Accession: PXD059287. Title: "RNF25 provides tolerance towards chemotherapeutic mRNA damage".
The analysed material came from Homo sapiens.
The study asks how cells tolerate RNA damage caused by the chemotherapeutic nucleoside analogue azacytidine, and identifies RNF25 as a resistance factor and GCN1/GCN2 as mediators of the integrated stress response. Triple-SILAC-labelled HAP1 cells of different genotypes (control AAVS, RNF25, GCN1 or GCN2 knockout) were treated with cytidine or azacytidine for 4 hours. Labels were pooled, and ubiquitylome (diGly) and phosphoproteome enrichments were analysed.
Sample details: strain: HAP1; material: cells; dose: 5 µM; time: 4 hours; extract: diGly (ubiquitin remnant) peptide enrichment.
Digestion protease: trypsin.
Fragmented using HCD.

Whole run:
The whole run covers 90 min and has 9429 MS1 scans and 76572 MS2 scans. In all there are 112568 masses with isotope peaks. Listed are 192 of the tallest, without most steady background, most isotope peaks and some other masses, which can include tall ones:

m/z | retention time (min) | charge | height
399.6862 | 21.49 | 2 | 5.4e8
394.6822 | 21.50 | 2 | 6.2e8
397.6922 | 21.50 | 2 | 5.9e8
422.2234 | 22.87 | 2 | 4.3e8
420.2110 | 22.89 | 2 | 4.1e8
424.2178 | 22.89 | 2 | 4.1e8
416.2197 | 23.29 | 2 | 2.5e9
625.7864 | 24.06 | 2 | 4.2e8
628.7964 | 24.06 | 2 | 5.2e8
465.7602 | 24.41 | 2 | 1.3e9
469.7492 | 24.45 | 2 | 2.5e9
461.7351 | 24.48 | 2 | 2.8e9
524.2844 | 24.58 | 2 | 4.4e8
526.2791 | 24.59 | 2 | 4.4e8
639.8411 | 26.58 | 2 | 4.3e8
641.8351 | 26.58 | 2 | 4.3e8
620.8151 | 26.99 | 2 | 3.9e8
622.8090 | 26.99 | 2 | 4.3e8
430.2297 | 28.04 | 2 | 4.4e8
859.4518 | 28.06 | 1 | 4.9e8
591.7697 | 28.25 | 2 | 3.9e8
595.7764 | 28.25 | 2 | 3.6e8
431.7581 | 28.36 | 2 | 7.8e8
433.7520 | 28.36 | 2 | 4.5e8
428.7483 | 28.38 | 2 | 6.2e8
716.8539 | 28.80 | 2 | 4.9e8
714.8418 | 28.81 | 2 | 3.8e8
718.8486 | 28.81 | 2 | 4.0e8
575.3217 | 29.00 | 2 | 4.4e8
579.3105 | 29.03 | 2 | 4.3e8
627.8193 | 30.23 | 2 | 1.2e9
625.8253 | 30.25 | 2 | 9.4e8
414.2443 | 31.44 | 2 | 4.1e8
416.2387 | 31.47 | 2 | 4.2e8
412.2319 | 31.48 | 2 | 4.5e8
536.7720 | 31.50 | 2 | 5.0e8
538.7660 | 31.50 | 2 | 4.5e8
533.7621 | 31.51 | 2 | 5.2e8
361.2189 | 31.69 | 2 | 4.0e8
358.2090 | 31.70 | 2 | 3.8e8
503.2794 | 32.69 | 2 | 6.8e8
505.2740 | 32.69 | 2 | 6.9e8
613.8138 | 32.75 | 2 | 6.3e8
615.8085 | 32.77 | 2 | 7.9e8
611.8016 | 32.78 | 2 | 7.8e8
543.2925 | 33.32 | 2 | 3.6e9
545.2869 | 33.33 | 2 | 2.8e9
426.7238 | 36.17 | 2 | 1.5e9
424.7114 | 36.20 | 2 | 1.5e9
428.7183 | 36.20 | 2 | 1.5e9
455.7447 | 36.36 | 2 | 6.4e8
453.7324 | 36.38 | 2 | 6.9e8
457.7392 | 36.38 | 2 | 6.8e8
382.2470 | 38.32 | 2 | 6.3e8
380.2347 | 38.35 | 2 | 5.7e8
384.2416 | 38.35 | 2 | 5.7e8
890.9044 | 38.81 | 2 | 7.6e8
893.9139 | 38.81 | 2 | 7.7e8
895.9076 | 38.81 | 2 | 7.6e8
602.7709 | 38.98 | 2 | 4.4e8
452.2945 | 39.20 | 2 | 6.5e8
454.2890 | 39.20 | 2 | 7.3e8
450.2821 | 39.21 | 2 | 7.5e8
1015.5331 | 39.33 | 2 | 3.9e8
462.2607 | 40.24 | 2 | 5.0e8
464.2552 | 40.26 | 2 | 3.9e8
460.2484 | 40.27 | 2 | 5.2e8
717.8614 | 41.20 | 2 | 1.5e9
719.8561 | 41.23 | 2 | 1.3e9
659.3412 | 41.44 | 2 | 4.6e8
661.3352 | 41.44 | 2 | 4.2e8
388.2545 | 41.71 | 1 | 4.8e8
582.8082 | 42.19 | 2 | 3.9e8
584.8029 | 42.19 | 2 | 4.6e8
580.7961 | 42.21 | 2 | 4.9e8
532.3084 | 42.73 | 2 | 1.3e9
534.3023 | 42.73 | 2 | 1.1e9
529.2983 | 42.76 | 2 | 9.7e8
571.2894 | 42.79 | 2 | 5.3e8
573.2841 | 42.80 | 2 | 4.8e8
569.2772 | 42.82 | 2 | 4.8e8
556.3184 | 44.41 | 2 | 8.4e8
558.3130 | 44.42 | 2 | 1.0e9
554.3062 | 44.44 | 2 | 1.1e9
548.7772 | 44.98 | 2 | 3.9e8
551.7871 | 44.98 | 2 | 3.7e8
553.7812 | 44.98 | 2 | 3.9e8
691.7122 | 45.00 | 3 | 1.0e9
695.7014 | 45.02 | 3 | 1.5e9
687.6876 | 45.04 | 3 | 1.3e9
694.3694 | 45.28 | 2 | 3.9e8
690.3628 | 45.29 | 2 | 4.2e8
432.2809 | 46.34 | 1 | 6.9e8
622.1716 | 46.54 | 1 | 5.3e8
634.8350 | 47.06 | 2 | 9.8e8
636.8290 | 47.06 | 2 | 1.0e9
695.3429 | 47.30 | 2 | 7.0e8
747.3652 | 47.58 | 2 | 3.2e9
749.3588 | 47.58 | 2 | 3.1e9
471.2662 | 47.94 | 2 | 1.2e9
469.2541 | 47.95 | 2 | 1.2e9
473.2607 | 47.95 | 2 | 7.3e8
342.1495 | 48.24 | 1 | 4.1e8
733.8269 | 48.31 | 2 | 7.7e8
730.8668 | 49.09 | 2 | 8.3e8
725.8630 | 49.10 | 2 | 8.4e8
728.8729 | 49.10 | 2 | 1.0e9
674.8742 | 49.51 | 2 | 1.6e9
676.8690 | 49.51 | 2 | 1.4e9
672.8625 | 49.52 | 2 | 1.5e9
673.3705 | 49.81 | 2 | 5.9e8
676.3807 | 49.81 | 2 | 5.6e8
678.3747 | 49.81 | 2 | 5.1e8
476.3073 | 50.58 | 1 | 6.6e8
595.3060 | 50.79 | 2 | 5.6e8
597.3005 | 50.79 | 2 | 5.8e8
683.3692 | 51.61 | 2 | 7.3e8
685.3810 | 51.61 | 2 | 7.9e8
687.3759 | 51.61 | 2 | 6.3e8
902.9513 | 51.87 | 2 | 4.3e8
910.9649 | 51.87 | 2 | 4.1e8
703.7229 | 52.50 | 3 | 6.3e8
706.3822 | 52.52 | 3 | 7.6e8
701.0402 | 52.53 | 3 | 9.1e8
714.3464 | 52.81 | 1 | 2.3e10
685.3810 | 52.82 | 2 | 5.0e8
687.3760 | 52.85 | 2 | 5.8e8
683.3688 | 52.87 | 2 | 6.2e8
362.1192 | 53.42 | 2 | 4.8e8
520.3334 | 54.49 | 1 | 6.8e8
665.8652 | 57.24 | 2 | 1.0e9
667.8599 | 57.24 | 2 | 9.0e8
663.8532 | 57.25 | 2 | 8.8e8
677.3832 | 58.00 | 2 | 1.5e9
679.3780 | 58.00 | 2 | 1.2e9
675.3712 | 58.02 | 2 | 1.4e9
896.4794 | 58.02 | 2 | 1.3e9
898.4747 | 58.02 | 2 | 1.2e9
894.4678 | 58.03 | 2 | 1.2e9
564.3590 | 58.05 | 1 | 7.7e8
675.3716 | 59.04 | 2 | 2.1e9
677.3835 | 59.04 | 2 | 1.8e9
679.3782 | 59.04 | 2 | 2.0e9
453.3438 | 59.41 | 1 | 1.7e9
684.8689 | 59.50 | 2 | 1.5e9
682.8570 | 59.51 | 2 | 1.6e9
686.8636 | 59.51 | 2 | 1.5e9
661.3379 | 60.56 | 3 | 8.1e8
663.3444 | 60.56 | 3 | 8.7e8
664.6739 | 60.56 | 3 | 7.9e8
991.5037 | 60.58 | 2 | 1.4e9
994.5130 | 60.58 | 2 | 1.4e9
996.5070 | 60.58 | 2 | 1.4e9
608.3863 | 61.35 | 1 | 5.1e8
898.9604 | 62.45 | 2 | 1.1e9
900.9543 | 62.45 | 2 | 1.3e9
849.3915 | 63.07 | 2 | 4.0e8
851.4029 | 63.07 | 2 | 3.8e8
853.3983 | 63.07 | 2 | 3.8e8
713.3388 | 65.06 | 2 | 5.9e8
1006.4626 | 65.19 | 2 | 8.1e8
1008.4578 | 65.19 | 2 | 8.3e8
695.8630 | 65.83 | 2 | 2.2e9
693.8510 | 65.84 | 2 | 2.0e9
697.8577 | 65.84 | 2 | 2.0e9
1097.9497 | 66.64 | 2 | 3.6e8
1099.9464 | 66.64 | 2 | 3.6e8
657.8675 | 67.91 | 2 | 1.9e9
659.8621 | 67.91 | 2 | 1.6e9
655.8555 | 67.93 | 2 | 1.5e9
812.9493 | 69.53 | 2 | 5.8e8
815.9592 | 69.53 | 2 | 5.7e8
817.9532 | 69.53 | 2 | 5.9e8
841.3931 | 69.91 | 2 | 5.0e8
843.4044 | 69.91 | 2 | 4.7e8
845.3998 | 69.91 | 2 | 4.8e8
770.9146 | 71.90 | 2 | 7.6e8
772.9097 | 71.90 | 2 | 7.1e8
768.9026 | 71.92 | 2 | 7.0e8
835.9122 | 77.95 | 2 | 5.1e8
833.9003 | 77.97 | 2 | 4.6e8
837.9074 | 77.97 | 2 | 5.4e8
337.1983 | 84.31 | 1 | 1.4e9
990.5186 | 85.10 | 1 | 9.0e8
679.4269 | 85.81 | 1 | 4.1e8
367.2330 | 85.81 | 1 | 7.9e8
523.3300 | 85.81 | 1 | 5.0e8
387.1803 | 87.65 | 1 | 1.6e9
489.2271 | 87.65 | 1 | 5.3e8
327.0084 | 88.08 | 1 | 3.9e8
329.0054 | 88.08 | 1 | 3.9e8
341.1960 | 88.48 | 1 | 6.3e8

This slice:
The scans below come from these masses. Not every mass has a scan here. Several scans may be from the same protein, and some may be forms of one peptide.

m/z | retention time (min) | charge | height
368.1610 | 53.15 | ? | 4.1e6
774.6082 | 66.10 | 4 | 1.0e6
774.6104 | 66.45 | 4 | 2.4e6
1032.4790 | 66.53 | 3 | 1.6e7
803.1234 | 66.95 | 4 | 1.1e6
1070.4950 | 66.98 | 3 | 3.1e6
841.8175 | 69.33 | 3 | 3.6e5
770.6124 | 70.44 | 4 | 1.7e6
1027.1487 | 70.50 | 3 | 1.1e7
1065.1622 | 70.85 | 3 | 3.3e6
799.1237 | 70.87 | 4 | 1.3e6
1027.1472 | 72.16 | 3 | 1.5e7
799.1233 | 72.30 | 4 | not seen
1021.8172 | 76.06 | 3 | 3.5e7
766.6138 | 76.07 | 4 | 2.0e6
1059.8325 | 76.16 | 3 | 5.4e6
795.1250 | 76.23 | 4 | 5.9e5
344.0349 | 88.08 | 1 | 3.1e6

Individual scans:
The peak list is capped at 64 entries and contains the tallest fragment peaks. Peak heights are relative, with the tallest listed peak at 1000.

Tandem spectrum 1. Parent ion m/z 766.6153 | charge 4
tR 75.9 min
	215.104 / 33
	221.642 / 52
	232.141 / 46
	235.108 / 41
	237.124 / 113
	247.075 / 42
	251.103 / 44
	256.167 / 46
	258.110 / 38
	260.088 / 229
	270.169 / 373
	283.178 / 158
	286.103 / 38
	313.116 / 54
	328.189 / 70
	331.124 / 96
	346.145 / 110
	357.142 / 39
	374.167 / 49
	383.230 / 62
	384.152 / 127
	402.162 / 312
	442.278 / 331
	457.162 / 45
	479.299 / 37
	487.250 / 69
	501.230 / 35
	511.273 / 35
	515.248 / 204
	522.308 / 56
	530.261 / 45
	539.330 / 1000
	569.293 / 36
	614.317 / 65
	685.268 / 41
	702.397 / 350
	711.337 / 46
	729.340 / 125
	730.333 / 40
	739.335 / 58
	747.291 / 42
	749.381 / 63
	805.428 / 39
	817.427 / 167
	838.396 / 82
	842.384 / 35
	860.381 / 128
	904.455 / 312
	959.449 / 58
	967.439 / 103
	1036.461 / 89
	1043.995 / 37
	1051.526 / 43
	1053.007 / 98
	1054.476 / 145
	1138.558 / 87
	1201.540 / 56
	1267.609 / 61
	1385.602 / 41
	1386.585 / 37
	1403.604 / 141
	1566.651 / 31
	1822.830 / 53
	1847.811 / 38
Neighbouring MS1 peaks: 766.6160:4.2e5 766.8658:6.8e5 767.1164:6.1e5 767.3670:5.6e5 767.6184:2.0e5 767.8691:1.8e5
Putative IDs:
  SGDAAIVDMVPGKPMC[+125.0477]VESFSDYPPLGR 0.90
From: Elongation factor 1-alpha 1 (EEF1A1, P68104) (or a close relative)
Fragment ions: 215.10 VD internal | 221.64 y4^2+ | 232.14 y2 | 235.11 SF internal | 247.08 DM internal | 256.17 AAI internal | 258.11 DAA internal | 260.09 b3 | 270.17 y5^2+ | 283.18 PGK internal | 313.12 b4-H2O | 328.19 IVD internal | 331.12 b4 | 346.15 VDM internal | 374.17 a5 | 384.15 b5-H2O | 402.16 b5 | 442.28 y4 | 457.16 PMC[+125.0477] internal | 487.25 a6 | 511.27 PGKPM internal | 515.25 b6 | 522.31 y5-NH3 | 539.33 y5 | 614.32 b7 | 685.27 PMC[+125.0477]VE internal | 702.40 y6 | 711.34 b8-H2O | 729.34 b8 | 817.43 y7 | 842.38 b9-H2O | 860.38 b9 | 904.46 y8 | 959.45 b10 | 967.44 y16-NH3^2+ | 1044.00 y18-H2O^2+ | 1051.53 y9 | 1053.01 y18^2+ | 1138.56 y10 | 1267.61 y11 | 1822.83 y15

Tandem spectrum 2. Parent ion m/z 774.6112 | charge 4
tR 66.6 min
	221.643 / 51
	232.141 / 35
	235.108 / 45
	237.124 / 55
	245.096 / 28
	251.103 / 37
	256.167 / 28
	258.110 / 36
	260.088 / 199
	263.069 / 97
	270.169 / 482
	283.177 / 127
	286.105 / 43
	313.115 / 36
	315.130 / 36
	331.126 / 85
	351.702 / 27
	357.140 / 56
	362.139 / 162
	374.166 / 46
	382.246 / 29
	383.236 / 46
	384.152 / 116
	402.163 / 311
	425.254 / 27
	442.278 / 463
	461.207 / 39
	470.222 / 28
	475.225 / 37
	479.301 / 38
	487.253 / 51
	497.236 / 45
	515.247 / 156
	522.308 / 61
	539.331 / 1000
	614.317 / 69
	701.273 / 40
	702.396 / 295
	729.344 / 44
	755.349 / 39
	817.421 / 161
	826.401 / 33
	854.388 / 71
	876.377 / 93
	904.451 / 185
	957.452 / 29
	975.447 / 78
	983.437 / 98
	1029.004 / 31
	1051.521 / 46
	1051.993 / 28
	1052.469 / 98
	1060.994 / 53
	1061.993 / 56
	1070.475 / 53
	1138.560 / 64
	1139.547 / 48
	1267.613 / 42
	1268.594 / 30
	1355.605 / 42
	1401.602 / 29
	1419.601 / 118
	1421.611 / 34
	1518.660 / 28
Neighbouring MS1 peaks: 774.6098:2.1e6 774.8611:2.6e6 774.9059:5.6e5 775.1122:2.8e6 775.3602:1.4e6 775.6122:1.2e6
Compared with scan 1, this peptide measures about 31.98 Da heavier. The peaks in common include scan 1's y4^2+, y5, y5^2+, y6, y7, y8, y9 and y10.
Putative IDs:
  SGDAAIVDM[+15.9949]VPGKPM[+15.9949]C[+125.0477]VESFSDYPPLGR 0.90
From: Elongation factor 1-alpha 1 (EEF1A1, P68104) (or a close relative)
Fragment ions: 221.64 y4^2+ | 232.14 y2 | 235.11 SF internal | 245.10 PM[+15.9949] internal | 256.17 AAI internal | 258.11 DAA internal | 260.09 b3 | 263.07 DM[+15.9949] internal | 270.17 y5^2+ | 283.18 PGK internal | 313.12 b4-H2O | 315.13 GDAA internal | 331.13 b4 | 351.70 y6^2+ | 362.14 VDM[+15.9949] internal | 374.17 a5 | 382.25 VPGK internal | 384.15 b5-H2O | 402.16 b5 | 425.25 y4-NH3 | 442.28 y4 | 461.21 VDM[+15.9949]V internal | 475.23 IVDM[+15.9949] internal | 487.25 a6 | 497.24 b6-H2O | 515.25 b6 | 522.31 y5-NH3 | 539.33 y5 | 614.32 b7 | 702.40 y6 | 729.34 b8 | 817.42 y7 | 876.38 b9 | 904.45 y8 | 975.45 b10 | 1051.52 y9 | 1051.99 y18-H2O^2+ | 1060.99 y18^2+ | 1138.56 y10

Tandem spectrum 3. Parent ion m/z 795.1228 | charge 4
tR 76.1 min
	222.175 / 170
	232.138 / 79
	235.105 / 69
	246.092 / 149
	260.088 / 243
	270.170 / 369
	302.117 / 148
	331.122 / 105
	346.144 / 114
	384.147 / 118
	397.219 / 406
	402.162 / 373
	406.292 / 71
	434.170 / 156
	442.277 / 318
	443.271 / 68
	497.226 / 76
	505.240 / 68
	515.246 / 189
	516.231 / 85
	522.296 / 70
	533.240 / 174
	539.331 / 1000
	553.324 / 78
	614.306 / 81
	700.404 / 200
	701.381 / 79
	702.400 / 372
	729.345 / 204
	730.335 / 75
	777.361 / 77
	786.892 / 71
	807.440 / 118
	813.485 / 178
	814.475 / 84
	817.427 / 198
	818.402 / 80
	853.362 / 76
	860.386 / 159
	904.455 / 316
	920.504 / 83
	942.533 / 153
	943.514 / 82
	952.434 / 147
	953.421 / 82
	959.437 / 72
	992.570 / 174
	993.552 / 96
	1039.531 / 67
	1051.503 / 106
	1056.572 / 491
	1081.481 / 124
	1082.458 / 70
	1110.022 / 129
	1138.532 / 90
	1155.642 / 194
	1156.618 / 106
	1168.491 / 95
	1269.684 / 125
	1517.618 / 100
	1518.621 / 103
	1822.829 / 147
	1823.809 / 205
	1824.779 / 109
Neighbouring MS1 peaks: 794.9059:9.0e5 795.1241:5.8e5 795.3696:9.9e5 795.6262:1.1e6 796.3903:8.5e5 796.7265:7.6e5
Relative to scan 1, this peptide measures about 114.03 Da heavier. Shared peaks include scan 1's y4, y5, y5^2+, y6, y7, y8, y9 and y15. Moved by the same mass, divided by the ion's charge: that scan's y18^2+ to 1110.02.
Putative IDs:
  SGDAAIVDMVPGK[+114.0429]PMC[+125.0477]VESFSDYPPLGR 0.90
From: Elongation factor 1-alpha 1 (EEF1A1, P68104) (or a close relative)
Fragment ions: 232.14 y2 | 260.09 b3 | 270.17 y5^2+ | 331.12 b4 | 346.14 VDM internal | 384.15 b5-H2O | 397.22 PGK[+114.0429] internal | 402.16 b5 | 442.28 y4 | 497.23 b6-H2O | 515.25 b6 | 522.30 y5-NH3 | 539.33 y5 | 614.31 b7 | 702.40 y6 | 729.35 b8 | 817.43 y7 | 860.39 b9 | 904.46 y8 | 959.44 b10 | 1051.50 y9 | 1110.02 y18^2+ | 1138.53 y10 | 1822.83 y15

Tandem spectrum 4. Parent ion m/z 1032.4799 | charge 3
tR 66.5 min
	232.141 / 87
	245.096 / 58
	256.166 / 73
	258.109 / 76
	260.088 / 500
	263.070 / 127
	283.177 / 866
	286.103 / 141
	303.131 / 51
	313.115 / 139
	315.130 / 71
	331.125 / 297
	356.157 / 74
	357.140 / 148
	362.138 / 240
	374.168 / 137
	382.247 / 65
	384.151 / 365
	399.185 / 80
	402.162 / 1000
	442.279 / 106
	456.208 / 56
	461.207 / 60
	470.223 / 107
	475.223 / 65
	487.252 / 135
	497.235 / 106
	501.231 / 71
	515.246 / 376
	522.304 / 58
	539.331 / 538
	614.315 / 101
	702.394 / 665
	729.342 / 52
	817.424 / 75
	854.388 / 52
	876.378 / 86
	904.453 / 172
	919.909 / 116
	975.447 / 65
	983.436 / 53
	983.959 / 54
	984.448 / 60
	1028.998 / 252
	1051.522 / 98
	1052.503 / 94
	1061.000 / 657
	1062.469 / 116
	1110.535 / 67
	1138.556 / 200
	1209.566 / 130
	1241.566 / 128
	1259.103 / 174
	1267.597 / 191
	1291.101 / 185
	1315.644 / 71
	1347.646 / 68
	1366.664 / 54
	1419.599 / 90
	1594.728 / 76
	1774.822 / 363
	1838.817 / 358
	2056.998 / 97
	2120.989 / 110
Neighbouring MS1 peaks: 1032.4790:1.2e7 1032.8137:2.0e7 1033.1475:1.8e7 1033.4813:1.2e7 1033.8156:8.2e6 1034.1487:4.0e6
The same neutral mass as scan 2, in a different charge state and at about the same time. Shared peaks include that scan's y4, y5, y6, y7, y8, y9, y10 and y18^2+.
Putative IDs:
  SGDAAIVDM[+15.9949]VPGKPM[+15.9949]C[+125.0477]VESFSDYPPLGR 0.90
From: Elongation factor 1-alpha 1 (EEF1A1, P68104) (or a close relative)
Fragment ions: 232.14 y2 | 245.10 PM[+15.9949] internal | 256.17 AAI internal | 258.11 DAA internal | 260.09 b3 | 263.07 DM[+15.9949] internal | 283.18 PGK internal | 303.13 a4 | 313.12 b4-H2O | 315.13 GDAA internal | 331.13 b4 | 362.14 VDM[+15.9949] internal | 374.17 a5 | 382.25 VPGK internal | 384.15 b5-H2O | 402.16 b5 | 442.28 y4 | 461.21 VDM[+15.9949]V internal | 475.22 IVDM[+15.9949] internal | 487.25 a6 | 497.24 b6-H2O | 515.25 b6 | 522.30 y5-NH3 | 539.33 y5 | 614.32 b7 | 702.39 y6 | 729.34 b8 | 817.42 y7 | 876.38 b9 | 904.45 y8 | 919.91 y15^2+ | 975.45 b10 | 983.96 y16^2+ | 1029.00 y18-CH4SO^2+ | 1051.52 y9 | 1061.00 y18^2+ | 1110.54 y19^2+ | 1138.56 y10 | 1209.57 y21-CH4SO^2+ | 1241.57 y21^2+ | 1259.10 y22-CH4SO^2+ | 1267.60 y11 | 1291.10 y22^2+ | 1315.64 y23-CH4SO^2+ | 1347.65 y23^2+ | 1366.66 y12 | 1594.73 y13 | 1774.82 y15-CH4SO | 1838.82 y15 | 2120.99 y18

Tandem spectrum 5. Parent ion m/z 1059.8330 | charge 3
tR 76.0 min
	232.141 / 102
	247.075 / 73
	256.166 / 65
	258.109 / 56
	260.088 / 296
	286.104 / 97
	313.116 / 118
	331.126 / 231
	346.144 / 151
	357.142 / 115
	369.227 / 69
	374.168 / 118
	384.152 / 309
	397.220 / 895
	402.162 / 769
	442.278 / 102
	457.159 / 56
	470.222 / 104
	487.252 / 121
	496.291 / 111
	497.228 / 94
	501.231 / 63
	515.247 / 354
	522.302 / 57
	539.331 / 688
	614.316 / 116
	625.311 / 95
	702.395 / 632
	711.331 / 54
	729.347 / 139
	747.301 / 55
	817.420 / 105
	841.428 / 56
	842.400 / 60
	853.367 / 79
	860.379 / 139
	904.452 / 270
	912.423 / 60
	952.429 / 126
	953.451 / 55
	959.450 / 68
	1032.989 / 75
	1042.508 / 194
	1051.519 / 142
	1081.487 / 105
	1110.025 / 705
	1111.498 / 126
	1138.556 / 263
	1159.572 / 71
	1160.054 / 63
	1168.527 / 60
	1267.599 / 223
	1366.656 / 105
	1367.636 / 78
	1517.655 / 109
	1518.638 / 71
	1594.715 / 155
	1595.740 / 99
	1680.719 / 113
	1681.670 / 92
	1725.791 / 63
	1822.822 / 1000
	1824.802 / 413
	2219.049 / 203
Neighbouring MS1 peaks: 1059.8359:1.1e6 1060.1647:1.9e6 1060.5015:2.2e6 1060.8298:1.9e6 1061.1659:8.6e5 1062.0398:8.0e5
Same neutral mass as scan 3, at another charge and at about the same time. The peaks in common include scan 3's y5, y6, y7, y8, y9, y10, y15 and y18^2+.
Putative IDs:
  SGDAAIVDMVPGK[+114.0429]PMC[+125.0477]VESFSDYPPLGR 0.90
From: Elongation factor 1-alpha 1 (EEF1A1, P68104) (or a close relative)
Fragment ions: 232.14 y2 | 247.08 DM internal | 256.17 AAI internal | 258.11 DAA internal | 260.09 b3 | 313.12 b4-H2O | 331.13 b4 | 346.14 VDM internal | 374.17 a5 | 384.15 b5-H2O | 397.22 PGK[+114.0429] internal | 402.16 b5 | 442.28 y4 | 457.16 PMC[+125.0477] internal | 487.25 a6 | 496.29 VPGK[+114.0429] internal | 515.25 b6 | 522.30 y5-NH3 | 539.33 y5 | 614.32 b7 | 625.31 PGK[+114.0429]PM internal | 702.40 y6 | 711.33 b8-H2O | 729.35 b8 | 817.42 y7 | 853.37 PGK[+114.0429]PMC[+125.0477] internal | 860.38 b9 | 904.45 y8 | 959.45 b10 | 1032.99 y16^2+ | 1051.52 y9 | 1110.03 y18^2+ | 1138.56 y10 | 1267.60 y11 | 1366.66 y12 | 1594.72 y13 | 1822.82 y15 | 2219.05 y18

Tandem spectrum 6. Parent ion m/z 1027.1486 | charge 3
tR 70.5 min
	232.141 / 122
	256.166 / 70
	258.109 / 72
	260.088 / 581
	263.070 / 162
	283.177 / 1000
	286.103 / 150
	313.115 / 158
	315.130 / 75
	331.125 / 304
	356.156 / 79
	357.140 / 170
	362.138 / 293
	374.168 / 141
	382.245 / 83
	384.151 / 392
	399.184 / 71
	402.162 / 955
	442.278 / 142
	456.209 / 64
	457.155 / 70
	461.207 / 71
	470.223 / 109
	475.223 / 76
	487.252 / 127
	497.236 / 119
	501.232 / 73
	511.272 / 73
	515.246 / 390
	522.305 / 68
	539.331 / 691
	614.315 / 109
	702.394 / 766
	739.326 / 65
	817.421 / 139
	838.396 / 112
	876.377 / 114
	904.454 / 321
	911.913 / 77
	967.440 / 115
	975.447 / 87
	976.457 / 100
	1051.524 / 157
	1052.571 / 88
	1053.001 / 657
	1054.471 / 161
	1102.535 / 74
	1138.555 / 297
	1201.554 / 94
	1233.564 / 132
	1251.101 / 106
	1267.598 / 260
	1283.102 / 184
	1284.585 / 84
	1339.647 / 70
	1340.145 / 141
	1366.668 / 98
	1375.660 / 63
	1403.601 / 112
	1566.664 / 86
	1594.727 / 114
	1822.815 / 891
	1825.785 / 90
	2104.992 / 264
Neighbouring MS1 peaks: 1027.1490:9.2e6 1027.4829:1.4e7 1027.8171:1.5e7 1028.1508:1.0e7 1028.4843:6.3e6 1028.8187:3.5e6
Against scan 2, this peptide measures about 15.99 Da lighter. The peaks in common include scan 2's y2, y4, y5, y6, y7, y8, y9 and y10. Moved by the same mass, divided by the ion's charge: scan 2's y18^2+ to 1053.00.
Putative IDs:
  SGDAAIVDM[+15.9949]VPGKPMC[+125.0477]VESFSDYPPLGR 0.90
From: Elongation factor 1-alpha 1 (EEF1A1, P68104) (or a close relative)
Fragment ions: 232.14 y2 | 256.17 AAI internal | 258.11 DAA internal | 260.09 b3 | 263.07 DM[+15.9949] internal | 283.18 PGK internal | 313.12 b4-H2O | 315.13 GDAA internal | 331.13 b4 | 362.14 VDM[+15.9949] internal | 374.17 a5 | 382.25 VPGK internal | 384.15 b5-H2O | 402.16 b5 | 442.28 y4 | 457.16 PMC[+125.0477] internal | 461.21 VDM[+15.9949]V internal | 475.22 IVDM[+15.9949] internal | 487.25 a6 | 497.24 b6-H2O | 511.27 PGKPM internal | 515.25 b6 | 522.31 y5-NH3 | 539.33 y5 | 614.32 b7 | 702.39 y6 | 739.33 PGKPMC[+125.0477] internal | 817.42 y7 | 876.38 b9 | 904.45 y8 | 911.91 y15^2+ | 967.44 y16-NH3^2+ | 975.45 b10 | 976.46 b10 M+1 | 1051.52 y9 | 1053.00 y18^2+ | 1102.54 y19^2+ | 1138.56 y10 | 1233.56 y21^2+ | 1251.10 y22-CH4SO^2+ | 1267.60 y11 | 1283.10 y22^2+ | 1339.65 y23^2+ | 1340.15 y23^2+ M+1 | 1366.67 y12 | 1594.73 y13 | 1822.82 y15 | 2104.99 y18

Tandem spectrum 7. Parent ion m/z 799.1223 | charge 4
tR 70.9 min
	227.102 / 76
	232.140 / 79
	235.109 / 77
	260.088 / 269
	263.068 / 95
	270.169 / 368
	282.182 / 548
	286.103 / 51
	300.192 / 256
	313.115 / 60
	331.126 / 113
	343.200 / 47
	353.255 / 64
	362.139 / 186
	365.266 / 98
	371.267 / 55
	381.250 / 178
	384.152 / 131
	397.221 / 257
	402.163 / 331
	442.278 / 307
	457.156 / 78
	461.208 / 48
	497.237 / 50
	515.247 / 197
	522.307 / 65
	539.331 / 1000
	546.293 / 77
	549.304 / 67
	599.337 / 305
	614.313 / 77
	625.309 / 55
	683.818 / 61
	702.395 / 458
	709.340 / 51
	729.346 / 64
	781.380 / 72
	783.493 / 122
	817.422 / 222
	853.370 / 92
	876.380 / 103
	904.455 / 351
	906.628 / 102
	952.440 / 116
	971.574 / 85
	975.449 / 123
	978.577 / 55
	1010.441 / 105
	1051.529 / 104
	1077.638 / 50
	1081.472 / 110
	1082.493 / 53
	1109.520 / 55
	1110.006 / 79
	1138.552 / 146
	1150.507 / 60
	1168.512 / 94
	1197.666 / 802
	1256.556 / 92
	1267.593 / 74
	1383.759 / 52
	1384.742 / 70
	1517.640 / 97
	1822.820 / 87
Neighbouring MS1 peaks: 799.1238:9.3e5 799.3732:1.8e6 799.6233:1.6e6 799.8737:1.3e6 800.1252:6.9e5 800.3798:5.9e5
Against scan 5, the neutral mass is about 15.98 Da heavier. The peaks in common include that scan's y5, y6, y7, y8, y9, y10, y11 and y15. Moved by the same mass: scan 5's b9 to 876.38, b10 to 975.45.
Putative IDs:
  SGDAAIVDM[+15.9949]VPGK[+114.0429]PMC[+125.0477]VESFSDYPPLGR 0.90
From: Elongation factor 1-alpha 1 (EEF1A1, P68104) (or a close relative)
Fragment ions: 232.14 y2 | 235.11 SF internal | 260.09 b3 | 263.07 DM[+15.9949] internal | 270.17 y5^2+ | 313.12 b4-H2O | 331.13 b4 | 362.14 VDM[+15.9949] internal | 384.15 b5-H2O | 397.22 PGK[+114.0429] internal | 402.16 b5 | 442.28 y4 | 457.16 PMC[+125.0477] internal | 461.21 VDM[+15.9949]V internal | 497.24 b6-H2O | 515.25 b6 | 522.31 y5-NH3 | 539.33 y5 | 614.31 b7 | 702.40 y6 | 729.35 b8 | 817.42 y7 | 853.37 PGK[+114.0429]PMC[+125.0477] internal | 876.38 b9 | 904.46 y8 | 975.45 b10 | 1051.53 y9 | 1138.55 y10 | 1267.59 y11 | 1822.82 y15

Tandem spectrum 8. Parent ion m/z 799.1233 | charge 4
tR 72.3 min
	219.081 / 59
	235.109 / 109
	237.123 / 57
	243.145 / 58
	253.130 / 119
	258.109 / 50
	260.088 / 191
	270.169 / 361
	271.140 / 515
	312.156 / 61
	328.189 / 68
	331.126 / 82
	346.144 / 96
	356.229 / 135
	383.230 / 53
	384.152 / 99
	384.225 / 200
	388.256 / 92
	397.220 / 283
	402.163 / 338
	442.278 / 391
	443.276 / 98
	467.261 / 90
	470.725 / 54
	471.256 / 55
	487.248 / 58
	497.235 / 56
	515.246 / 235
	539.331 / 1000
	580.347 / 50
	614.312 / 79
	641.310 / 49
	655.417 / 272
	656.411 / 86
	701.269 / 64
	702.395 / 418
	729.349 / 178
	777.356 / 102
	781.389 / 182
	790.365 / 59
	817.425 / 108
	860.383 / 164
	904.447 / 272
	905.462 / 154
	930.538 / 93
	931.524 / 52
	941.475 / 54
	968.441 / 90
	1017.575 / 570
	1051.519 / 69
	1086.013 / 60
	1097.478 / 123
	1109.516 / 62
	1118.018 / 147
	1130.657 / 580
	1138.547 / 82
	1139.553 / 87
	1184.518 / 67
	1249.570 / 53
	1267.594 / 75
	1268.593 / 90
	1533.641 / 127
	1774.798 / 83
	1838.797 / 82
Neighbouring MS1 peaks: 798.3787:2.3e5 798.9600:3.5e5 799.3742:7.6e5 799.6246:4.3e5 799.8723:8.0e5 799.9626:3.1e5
The same precursor as scan 7. A modification may sit on another residue here, which would move the fragments between the two sites. The peaks in common include scan 7's y5, y5^2+, y6, y7, y8, y9, y10 and y11.
Putative IDs:
  SGDAAIVDMVPGK[+114.0429]PM[+15.9949]C[+125.0477]VESFSDYPPLGR 0.90
From: Elongation factor 1-alpha 1 (EEF1A1, P68104) (or a close relative)
Fragment ions: 235.11 SF internal | 258.11 DAA internal | 260.09 b3 | 270.17 y5^2+ | 328.19 IVD internal | 331.13 b4 | 346.14 VDM internal | 384.15 b5-H2O | 397.22 PGK[+114.0429] internal | 402.16 b5 | 442.28 y4 | 487.25 a6 | 497.24 b6-H2O | 515.25 b6 | 539.33 y5 | 614.31 b7 | 641.31 PGK[+114.0429]PM[+15.9949] internal | 701.27 PM[+15.9949]C[+125.0477]VE internal | 702.40 y6 | 729.35 b8 | 817.43 y7 | 860.38 b9 | 904.45 y8 | 1051.52 y9 | 1086.01 y18-CH4SO^2+ | 1109.52 y18-NH3^2+ | 1118.02 y18^2+ | 1138.55 y10 | 1139.55 y10 M+1 | 1249.57 y11-H2O | 1267.59 y11 | 1268.59 y11 M+1 | 1838.80 y15

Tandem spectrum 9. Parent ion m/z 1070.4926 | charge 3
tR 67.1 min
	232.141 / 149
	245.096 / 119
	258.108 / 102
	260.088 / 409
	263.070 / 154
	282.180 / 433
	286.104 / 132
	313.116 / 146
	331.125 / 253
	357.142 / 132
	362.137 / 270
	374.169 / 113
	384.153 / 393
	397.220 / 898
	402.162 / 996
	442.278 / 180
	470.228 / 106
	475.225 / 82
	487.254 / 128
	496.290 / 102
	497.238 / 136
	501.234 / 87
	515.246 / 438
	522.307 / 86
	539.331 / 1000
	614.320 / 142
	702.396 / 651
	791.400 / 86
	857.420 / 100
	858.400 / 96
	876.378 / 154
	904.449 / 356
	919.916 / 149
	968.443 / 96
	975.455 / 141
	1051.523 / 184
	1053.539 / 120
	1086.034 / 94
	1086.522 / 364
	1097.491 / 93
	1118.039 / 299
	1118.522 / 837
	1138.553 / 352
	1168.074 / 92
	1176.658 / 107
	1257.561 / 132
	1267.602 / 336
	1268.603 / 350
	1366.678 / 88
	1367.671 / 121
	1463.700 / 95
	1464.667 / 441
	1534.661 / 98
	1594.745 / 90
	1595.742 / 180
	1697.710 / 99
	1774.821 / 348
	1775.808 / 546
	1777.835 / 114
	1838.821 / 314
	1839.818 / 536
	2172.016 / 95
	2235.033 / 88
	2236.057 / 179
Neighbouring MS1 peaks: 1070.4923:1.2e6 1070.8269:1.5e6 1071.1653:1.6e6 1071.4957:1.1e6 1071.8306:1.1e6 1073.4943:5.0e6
Against scan 8, the neutral mass is about 15.99 Da heavier. Recurring here: that scan's y4, y5, y6, y8, y9, y10, y11 and y15. Shifted by that mass: scan 8's b9 to 876.38.
Putative IDs:
  SGDAAIVDM[+15.9949]VPGK[+114.0429]PM[+15.9949]C[+125.0477]VESFSDYPPLGR 0.90
From: Elongation factor 1-alpha 1 (EEF1A1, P68104) (or a close relative)
Fragment ions: 232.14 y2 | 245.10 PM[+15.9949] internal | 258.11 DAA internal | 260.09 b3 | 263.07 DM[+15.9949] internal | 313.12 b4-H2O | 331.13 b4 | 362.14 VDM[+15.9949] internal | 374.17 a5 | 384.15 b5-H2O | 397.22 PGK[+114.0429] internal | 402.16 b5 | 442.28 y4 | 475.23 IVDM[+15.9949] internal | 487.25 a6 | 496.29 VPGK[+114.0429] internal | 497.24 b6-H2O | 515.25 b6 | 522.31 y5-NH3 | 539.33 y5 | 614.32 b7 | 702.40 y6 | 876.38 b9 | 904.45 y8 | 919.92 y15^2+ | 975.46 b10 | 1051.52 y9 | 1138.55 y10 | 1267.60 y11 | 1268.60 y11 M+1 | 1366.68 y12 | 1367.67 y12 M+1 | 1594.75 y13 | 1774.82 y15-CH4SO | 1838.82 y15 | 1839.82 y15 M+1 | 2235.03 y18

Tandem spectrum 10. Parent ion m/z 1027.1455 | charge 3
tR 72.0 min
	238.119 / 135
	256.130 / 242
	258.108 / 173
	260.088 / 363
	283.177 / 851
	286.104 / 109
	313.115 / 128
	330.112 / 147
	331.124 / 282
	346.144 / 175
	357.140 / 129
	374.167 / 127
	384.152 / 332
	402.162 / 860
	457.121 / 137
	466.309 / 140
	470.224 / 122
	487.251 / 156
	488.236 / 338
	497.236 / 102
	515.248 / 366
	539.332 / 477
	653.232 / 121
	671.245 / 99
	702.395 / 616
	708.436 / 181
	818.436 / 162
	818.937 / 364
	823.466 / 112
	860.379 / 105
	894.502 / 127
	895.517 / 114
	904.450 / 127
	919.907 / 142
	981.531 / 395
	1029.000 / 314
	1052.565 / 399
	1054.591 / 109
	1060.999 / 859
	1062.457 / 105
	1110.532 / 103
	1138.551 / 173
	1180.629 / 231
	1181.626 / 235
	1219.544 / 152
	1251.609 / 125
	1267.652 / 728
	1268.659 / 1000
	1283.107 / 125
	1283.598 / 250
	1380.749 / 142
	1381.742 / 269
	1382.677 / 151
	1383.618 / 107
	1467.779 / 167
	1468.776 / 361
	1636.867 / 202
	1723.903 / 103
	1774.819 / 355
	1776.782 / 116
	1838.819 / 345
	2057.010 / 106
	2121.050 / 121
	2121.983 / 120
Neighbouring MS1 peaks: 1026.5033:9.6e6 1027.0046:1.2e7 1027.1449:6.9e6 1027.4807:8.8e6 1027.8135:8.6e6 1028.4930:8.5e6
The same precursor as scan 6. A modification may sit on another residue here, which would move the fragments between the two sites. Shared peaks include scan 6's b4, b5, b6, y5, y6, y8, y10 and y22^2+.
Putative IDs:
  SGDAAIVDMVPGKPM[+15.9949]C[+125.0477]VESFSDYPPLGR 0.90
From: Elongation factor 1-alpha 1 (EEF1A1, P68104) (or a close relative)
Fragment ions: 258.11 DAA internal | 260.09 b3 | 283.18 PGK internal | 313.12 b4-H2O | 331.12 b4 | 346.14 VDM internal | 374.17 a5 | 384.15 b5-H2O | 402.16 b5 | 487.25 a6 | 497.24 b6-H2O | 515.25 b6 | 539.33 y5 | 702.40 y6 | 860.38 b9 | 904.45 y8 | 919.91 y15^2+ | 1029.00 y18-CH4SO^2+ | 1061.00 y18^2+ | 1110.53 y19^2+ | 1138.55 y10 | 1283.11 y22^2+ | 1283.60 y22^2+ M+1 | 1774.82 y15-CH4SO | 1838.82 y15

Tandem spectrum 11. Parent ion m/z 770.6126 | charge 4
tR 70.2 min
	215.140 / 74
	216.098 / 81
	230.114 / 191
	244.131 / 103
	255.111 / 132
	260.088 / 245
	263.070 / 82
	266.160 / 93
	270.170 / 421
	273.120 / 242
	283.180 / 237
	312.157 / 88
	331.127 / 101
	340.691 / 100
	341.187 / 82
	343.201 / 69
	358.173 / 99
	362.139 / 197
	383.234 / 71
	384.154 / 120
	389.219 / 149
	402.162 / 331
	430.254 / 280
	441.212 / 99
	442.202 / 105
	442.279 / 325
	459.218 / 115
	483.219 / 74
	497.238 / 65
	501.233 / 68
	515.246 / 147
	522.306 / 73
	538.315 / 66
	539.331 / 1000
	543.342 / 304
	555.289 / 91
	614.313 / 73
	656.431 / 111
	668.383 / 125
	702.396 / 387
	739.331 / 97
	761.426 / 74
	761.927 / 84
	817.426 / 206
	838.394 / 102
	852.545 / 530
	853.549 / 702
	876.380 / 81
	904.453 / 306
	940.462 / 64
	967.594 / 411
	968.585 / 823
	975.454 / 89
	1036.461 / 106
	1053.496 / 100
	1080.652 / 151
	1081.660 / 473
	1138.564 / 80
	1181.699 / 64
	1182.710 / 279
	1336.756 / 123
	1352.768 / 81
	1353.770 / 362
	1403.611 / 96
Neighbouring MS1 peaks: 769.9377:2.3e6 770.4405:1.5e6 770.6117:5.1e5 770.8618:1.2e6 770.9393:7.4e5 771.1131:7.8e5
The same neutral mass as scan 6, in a different charge state and at about the same time. Shared peaks include that scan's b9, b10, y4, y5, y6, y7, y8 and y10.
Putative IDs:
  SGDAAIVDM[+15.9949]VPGKPMC[+125.0477]VESFSDYPPLGR 0.90
From: Elongation factor 1-alpha 1 (EEF1A1, P68104) (or a close relative)
Fragment ions: 260.09 b3 | 270.17 y5^2+ | 283.18 PGK internal | 331.13 b4 | 362.14 VDM[+15.9949] internal | 384.15 b5-H2O | 402.16 b5 | 442.28 y4 | 497.24 b6-H2O | 515.25 b6 | 522.31 y5-NH3 | 539.33 y5 | 614.31 b7 | 702.40 y6 | 739.33 PGKPMC[+125.0477] internal | 817.43 y7 | 876.38 b9 | 904.45 y8 | 975.45 b10 | 1138.56 y10

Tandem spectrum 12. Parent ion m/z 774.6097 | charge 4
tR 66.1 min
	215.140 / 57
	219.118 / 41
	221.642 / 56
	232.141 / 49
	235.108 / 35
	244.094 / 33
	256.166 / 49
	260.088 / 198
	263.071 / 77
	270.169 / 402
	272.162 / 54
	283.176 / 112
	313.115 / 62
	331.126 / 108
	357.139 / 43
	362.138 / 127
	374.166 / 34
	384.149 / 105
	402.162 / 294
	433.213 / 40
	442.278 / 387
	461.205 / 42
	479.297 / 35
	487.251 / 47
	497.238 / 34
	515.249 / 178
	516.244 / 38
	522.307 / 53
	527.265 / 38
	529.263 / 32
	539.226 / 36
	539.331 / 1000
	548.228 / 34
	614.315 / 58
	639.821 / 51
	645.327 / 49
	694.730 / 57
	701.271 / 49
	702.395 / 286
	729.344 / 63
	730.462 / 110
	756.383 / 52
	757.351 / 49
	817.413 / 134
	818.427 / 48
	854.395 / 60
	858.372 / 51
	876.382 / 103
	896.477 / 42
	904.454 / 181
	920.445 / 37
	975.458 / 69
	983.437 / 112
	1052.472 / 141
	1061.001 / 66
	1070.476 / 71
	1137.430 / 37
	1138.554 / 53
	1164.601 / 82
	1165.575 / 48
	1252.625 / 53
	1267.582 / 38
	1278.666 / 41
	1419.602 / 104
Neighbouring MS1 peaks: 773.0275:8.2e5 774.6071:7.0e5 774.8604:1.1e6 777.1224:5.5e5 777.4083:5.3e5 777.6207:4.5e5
Same precursor as scan 2 and at about the same time. The peaks in common include that scan's y4, y4^2+, y5, y5^2+, y6, y8, y10 and y18^2+.
Putative IDs:
  SGDAAIVDM[+15.9949]VPGKPM[+15.9949]C[+125.0477]VESFSDYPPLGR 0.90
From: Elongation factor 1-alpha 1 (EEF1A1, P68104) (or a close relative)
Fragment ions: 221.64 y4^2+ | 232.14 y2 | 235.11 SF internal | 244.09 GDA internal | 256.17 AAI internal | 260.09 b3 | 263.07 DM[+15.9949] internal | 270.17 y5^2+ | 283.18 PGK internal | 313.12 b4-H2O | 331.13 b4 | 362.14 VDM[+15.9949] internal | 374.17 a5 | 384.15 b5-H2O | 402.16 b5 | 442.28 y4 | 461.21 VDM[+15.9949]V internal | 487.25 a6 | 497.24 b6-H2O | 515.25 b6 | 522.31 y5-NH3 | 527.27 PGKPM[+15.9949] internal | 539.33 y5 | 614.32 b7 | 702.40 y6 | 729.34 b8 | 858.37 b9-H2O | 876.38 b9 | 904.45 y8 | 1052.47 y18-NH3^2+ | 1061.00 y18^2+ | 1138.55 y10

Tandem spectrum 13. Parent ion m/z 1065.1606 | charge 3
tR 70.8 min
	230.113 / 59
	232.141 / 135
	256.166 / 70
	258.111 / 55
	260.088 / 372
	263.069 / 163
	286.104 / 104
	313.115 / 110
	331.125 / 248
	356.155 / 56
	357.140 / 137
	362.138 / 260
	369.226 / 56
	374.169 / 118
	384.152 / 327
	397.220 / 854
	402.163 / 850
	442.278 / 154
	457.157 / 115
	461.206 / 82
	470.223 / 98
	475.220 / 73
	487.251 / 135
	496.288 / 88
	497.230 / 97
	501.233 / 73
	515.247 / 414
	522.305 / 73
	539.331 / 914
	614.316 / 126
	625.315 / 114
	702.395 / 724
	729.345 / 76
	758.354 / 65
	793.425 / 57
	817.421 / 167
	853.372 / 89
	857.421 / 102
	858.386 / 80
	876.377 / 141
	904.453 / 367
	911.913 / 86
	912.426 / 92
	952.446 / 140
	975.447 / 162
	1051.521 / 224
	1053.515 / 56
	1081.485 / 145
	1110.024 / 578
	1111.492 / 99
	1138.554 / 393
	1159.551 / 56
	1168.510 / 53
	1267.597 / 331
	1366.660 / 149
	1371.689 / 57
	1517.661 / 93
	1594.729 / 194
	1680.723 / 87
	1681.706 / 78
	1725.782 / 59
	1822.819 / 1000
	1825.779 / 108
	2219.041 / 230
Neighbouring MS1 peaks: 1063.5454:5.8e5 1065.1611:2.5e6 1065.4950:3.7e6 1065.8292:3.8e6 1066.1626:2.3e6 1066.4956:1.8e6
Same neutral mass as scan 7, at another charge and at about the same time. Recurring here: that scan's y5, y6, y7, y8, y9, y10, y11 and y15.
Putative IDs:
  SGDAAIVDM[+15.9949]VPGK[+114.0429]PMC[+125.0477]VESFSDYPPLGR 0.90
From: Elongation factor 1-alpha 1 (EEF1A1, P68104) (or a close relative)
Fragment ions: 232.14 y2 | 256.17 AAI internal | 258.11 DAA internal | 260.09 b3 | 263.07 DM[+15.9949] internal | 313.12 b4-H2O | 331.13 b4 | 362.14 VDM[+15.9949] internal | 374.17 a5 | 384.15 b5-H2O | 397.22 PGK[+114.0429] internal | 402.16 b5 | 442.28 y4 | 457.16 PMC[+125.0477] internal | 461.21 VDM[+15.9949]V internal | 475.22 IVDM[+15.9949] internal | 487.25 a6 | 496.29 VPGK[+114.0429] internal | 515.25 b6 | 522.31 y5-NH3 | 539.33 y5 | 614.32 b7 | 625.32 PGK[+114.0429]PM internal | 702.40 y6 | 729.35 b8 | 817.42 y7 | 853.37 PGK[+114.0429]PMC[+125.0477] internal | 876.38 b9 | 904.45 y8 | 911.91 y15^2+ | 975.45 b10 | 1051.52 y9 | 1110.02 y18^2+ | 1138.55 y10 | 1159.55 y19^2+ | 1267.60 y11 | 1366.66 y12 | 1594.73 y13 | 1822.82 y15 | 2219.04 y18

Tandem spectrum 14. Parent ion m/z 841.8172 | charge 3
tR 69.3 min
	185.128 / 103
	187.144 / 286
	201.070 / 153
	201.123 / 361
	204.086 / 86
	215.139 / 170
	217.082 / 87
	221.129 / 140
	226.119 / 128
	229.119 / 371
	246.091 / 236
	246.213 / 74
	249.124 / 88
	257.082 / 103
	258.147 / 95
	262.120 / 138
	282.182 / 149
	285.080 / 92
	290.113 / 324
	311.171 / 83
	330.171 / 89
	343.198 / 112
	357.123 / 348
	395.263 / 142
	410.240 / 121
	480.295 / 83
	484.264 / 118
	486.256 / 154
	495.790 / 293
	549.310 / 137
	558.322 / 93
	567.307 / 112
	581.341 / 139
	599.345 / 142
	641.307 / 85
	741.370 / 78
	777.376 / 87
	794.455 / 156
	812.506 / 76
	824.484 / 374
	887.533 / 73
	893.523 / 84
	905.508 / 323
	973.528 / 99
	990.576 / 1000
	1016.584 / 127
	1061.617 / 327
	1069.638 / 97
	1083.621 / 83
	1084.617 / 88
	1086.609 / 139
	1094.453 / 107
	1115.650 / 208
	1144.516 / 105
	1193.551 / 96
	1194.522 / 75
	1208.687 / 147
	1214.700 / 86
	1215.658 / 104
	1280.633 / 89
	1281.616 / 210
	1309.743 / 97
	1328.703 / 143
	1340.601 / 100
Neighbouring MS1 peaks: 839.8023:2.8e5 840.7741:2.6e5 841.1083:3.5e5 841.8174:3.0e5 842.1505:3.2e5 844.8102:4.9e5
Putative IDs:
  VETGVLK[+4.0251]PGMVVTFAPVNVTTEVK[+4.0251] 0.99
From: Elongation factor 1-alpha 1 (EEF1A1, P68104) (or a close relative)
Fragment ions: 201.12 a2 | 221.13 TF-CO internal | 229.12 b2 | 246.21 LK[+4.0251] internal | 249.12 TF internal | 258.15 TGV internal | 311.17 PVN internal | 330.17 b3 | 410.24 PVNV internal | 480.30 y4 | 486.26 b5 | 495.79 y9^2+ | 549.31 b11-H2O^2+ | 558.32 b11^2+ | 581.34 y5 | 599.35 b6 | 794.46 y7 | 893.52 y8 | 990.58 y9 | 1016.58 b10 | 1061.62 y10 | 1115.65 b11 | 1208.69 y11 | 1214.70 b12 | 1309.74 y12

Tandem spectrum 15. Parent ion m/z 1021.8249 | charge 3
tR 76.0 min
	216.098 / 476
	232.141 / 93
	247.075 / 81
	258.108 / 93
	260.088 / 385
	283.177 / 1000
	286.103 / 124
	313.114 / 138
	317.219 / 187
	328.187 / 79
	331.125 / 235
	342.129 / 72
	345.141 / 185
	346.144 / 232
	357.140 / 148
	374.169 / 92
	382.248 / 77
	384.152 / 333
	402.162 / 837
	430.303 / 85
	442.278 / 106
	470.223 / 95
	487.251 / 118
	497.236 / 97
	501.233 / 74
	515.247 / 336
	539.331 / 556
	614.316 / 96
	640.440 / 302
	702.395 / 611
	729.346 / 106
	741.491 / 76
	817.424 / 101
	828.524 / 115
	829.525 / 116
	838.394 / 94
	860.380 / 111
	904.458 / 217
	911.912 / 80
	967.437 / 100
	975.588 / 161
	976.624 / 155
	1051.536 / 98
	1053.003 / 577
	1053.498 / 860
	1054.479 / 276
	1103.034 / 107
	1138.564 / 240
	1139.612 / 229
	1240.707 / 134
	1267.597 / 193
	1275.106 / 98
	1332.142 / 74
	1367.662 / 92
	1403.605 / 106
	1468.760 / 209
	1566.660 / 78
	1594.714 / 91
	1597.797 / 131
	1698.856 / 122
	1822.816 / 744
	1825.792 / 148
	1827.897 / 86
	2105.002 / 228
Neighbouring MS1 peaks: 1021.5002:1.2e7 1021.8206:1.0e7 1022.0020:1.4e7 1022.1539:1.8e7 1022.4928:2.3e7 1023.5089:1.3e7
Same neutral mass as scan 1, at another charge and at about the same time. Recurring here: scan 1's y5, y6, y7, y8, y10, y11, y15 and y18^2+.
Putative IDs:
  SGDAAIVDMVPGKPMC[+125.0477]VESFSDYPPLGR 0.90
From: Elongation factor 1-alpha 1 (EEF1A1, P68104) (or a close relative)
Fragment ions: 232.14 y2 | 247.08 DM internal | 258.11 DAA internal | 260.09 b3 | 283.18 PGK internal | 313.11 b4-H2O | 328.19 IVD internal | 331.13 b4 | 346.14 VDM internal | 374.17 a5 | 382.25 VPGK internal | 384.15 b5-H2O | 402.16 b5 | 442.28 y4 | 487.25 a6 | 497.24 b6-H2O | 515.25 b6 | 539.33 y5 | 614.32 b7 | 702.40 y6 | 729.35 b8 | 817.42 y7 | 860.38 b9 | 904.46 y8 | 911.91 y15^2+ | 1053.00 y18^2+ | 1053.50 y18^2+ M+1 | 1138.56 y10 | 1267.60 y11 | 1275.11 y22^2+ | 1594.71 y13 | 1822.82 y15 | 2105.00 y18

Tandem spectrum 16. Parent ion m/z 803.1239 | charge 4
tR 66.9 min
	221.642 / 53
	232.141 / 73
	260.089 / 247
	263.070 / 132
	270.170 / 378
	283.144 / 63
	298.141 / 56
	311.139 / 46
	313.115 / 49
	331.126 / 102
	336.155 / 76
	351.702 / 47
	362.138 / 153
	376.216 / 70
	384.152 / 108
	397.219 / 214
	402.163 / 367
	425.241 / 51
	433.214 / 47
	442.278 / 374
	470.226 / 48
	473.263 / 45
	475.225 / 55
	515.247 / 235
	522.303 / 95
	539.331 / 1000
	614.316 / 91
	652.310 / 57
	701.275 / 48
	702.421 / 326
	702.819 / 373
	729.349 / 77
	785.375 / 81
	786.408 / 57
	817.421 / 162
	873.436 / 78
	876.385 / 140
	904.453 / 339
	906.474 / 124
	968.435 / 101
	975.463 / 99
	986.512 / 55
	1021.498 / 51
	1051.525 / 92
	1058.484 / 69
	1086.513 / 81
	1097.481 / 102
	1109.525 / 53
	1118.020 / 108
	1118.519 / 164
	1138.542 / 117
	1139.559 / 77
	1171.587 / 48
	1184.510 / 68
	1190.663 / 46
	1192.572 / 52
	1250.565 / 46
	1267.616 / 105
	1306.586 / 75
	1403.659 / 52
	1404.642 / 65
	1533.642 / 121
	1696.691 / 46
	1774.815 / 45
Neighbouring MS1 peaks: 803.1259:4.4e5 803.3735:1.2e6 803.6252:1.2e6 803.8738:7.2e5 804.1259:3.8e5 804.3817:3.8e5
The same neutral mass as scan 9, at another charge and at about the same time. Shared peaks include scan 9's b6, b7, b9, y2, y4, y5, y8 and y9.
Putative IDs:
  SGDAAIVDM[+15.9949]VPGK[+114.0429]PM[+15.9949]C[+125.0477]VESFSDYPPLGR 0.90
From: Elongation factor 1-alpha 1 (EEF1A1, P68104) (or a close relative)
Fragment ions: 221.64 y4^2+ | 232.14 y2 | 260.09 b3 | 263.07 DM[+15.9949] internal | 270.17 y5^2+ | 313.12 b4-H2O | 331.13 b4 | 351.70 y6^2+ | 362.14 VDM[+15.9949] internal | 384.15 b5-H2O | 397.22 PGK[+114.0429] internal | 402.16 b5 | 442.28 y4 | 475.23 IVDM[+15.9949] internal | 515.25 b6 | 522.30 y5-NH3 | 539.33 y5 | 614.32 b7 | 729.35 b8 | 817.42 y7 | 876.39 b9 | 904.45 y8 | 1051.53 y9 | 1118.02 y18^2+ | 1118.52 y18^2+ M+1 | 1250.57 y11-NH3 | 1774.82 y15-CH4SO

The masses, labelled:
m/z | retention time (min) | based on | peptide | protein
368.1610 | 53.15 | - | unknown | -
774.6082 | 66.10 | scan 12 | SGDAAIVDM[+15.9949]VPGKPM[+15.9949]C[+125.0477]VESFSDYPPLGR | EEF1A1 (or a close relative)
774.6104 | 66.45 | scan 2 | SGDAAIVDM[+15.9949]VPGKPM[+15.9949]C[+125.0477]VESFSDYPPLGR | EEF1A1 (or a close relative)
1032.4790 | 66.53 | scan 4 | SGDAAIVDM[+15.9949]VPGKPM[+15.9949]C[+125.0477]VESFSDYPPLGR | EEF1A1 (or a close relative)
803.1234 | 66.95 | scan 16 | SGDAAIVDM[+15.9949]VPGK[+114.0429]PM[+15.9949]C[+125.0477]VESFSDYPPLGR | EEF1A1 (or a close relative)
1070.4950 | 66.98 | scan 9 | SGDAAIVDM[+15.9949]VPGK[+114.0429]PM[+15.9949]C[+125.0477]VESFSDYPPLGR | EEF1A1 (or a close relative)
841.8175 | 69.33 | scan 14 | VETGVLK[+4.0251]PGMVVTFAPVNVTTEVK[+4.0251] | EEF1A1 (or a close relative)
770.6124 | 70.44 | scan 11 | SGDAAIVDM[+15.9949]VPGKPMC[+125.0477]VESFSDYPPLGR | EEF1A1 (or a close relative)
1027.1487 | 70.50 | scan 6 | SGDAAIVDM[+15.9949]VPGKPMC[+125.0477]VESFSDYPPLGR | EEF1A1 (or a close relative)
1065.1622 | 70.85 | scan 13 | SGDAAIVDM[+15.9949]VPGK[+114.0429]PMC[+125.0477]VESFSDYPPLGR | EEF1A1 (or a close relative)
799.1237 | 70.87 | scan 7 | SGDAAIVDM[+15.9949]VPGK[+114.0429]PMC[+125.0477]VESFSDYPPLGR | EEF1A1 (or a close relative)
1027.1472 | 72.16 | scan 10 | SGDAAIVDMVPGKPM[+15.9949]C[+125.0477]VESFSDYPPLGR | EEF1A1 (or a close relative)
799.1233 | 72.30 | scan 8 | SGDAAIVDMVPGK[+114.0429]PM[+15.9949]C[+125.0477]VESFSDYPPLGR | EEF1A1 (or a close relative)
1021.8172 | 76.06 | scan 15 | SGDAAIVDMVPGKPMC[+125.0477]VESFSDYPPLGR | EEF1A1 (or a close relative)
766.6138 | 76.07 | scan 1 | SGDAAIVDMVPGKPMC[+125.0477]VESFSDYPPLGR | EEF1A1 (or a close relative)
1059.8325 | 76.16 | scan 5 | SGDAAIVDMVPGK[+114.0429]PMC[+125.0477]VESFSDYPPLGR | EEF1A1 (or a close relative)
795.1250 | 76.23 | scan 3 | SGDAAIVDMVPGK[+114.0429]PMC[+125.0477]VESFSDYPPLGR | EEF1A1 (or a close relative)
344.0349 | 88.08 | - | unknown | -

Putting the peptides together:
- Scans 1, 2, 3, 4, 5, 6, 7, 8, 9, 10, 11, 12, 13, 14, 15 and 16: 2 peptides of Elongation factor 1-alpha 1 (EEF1A1, P68104). These scans cover residues 267-290 and 396-423 of its 462 residues. Each could also come from a close relative.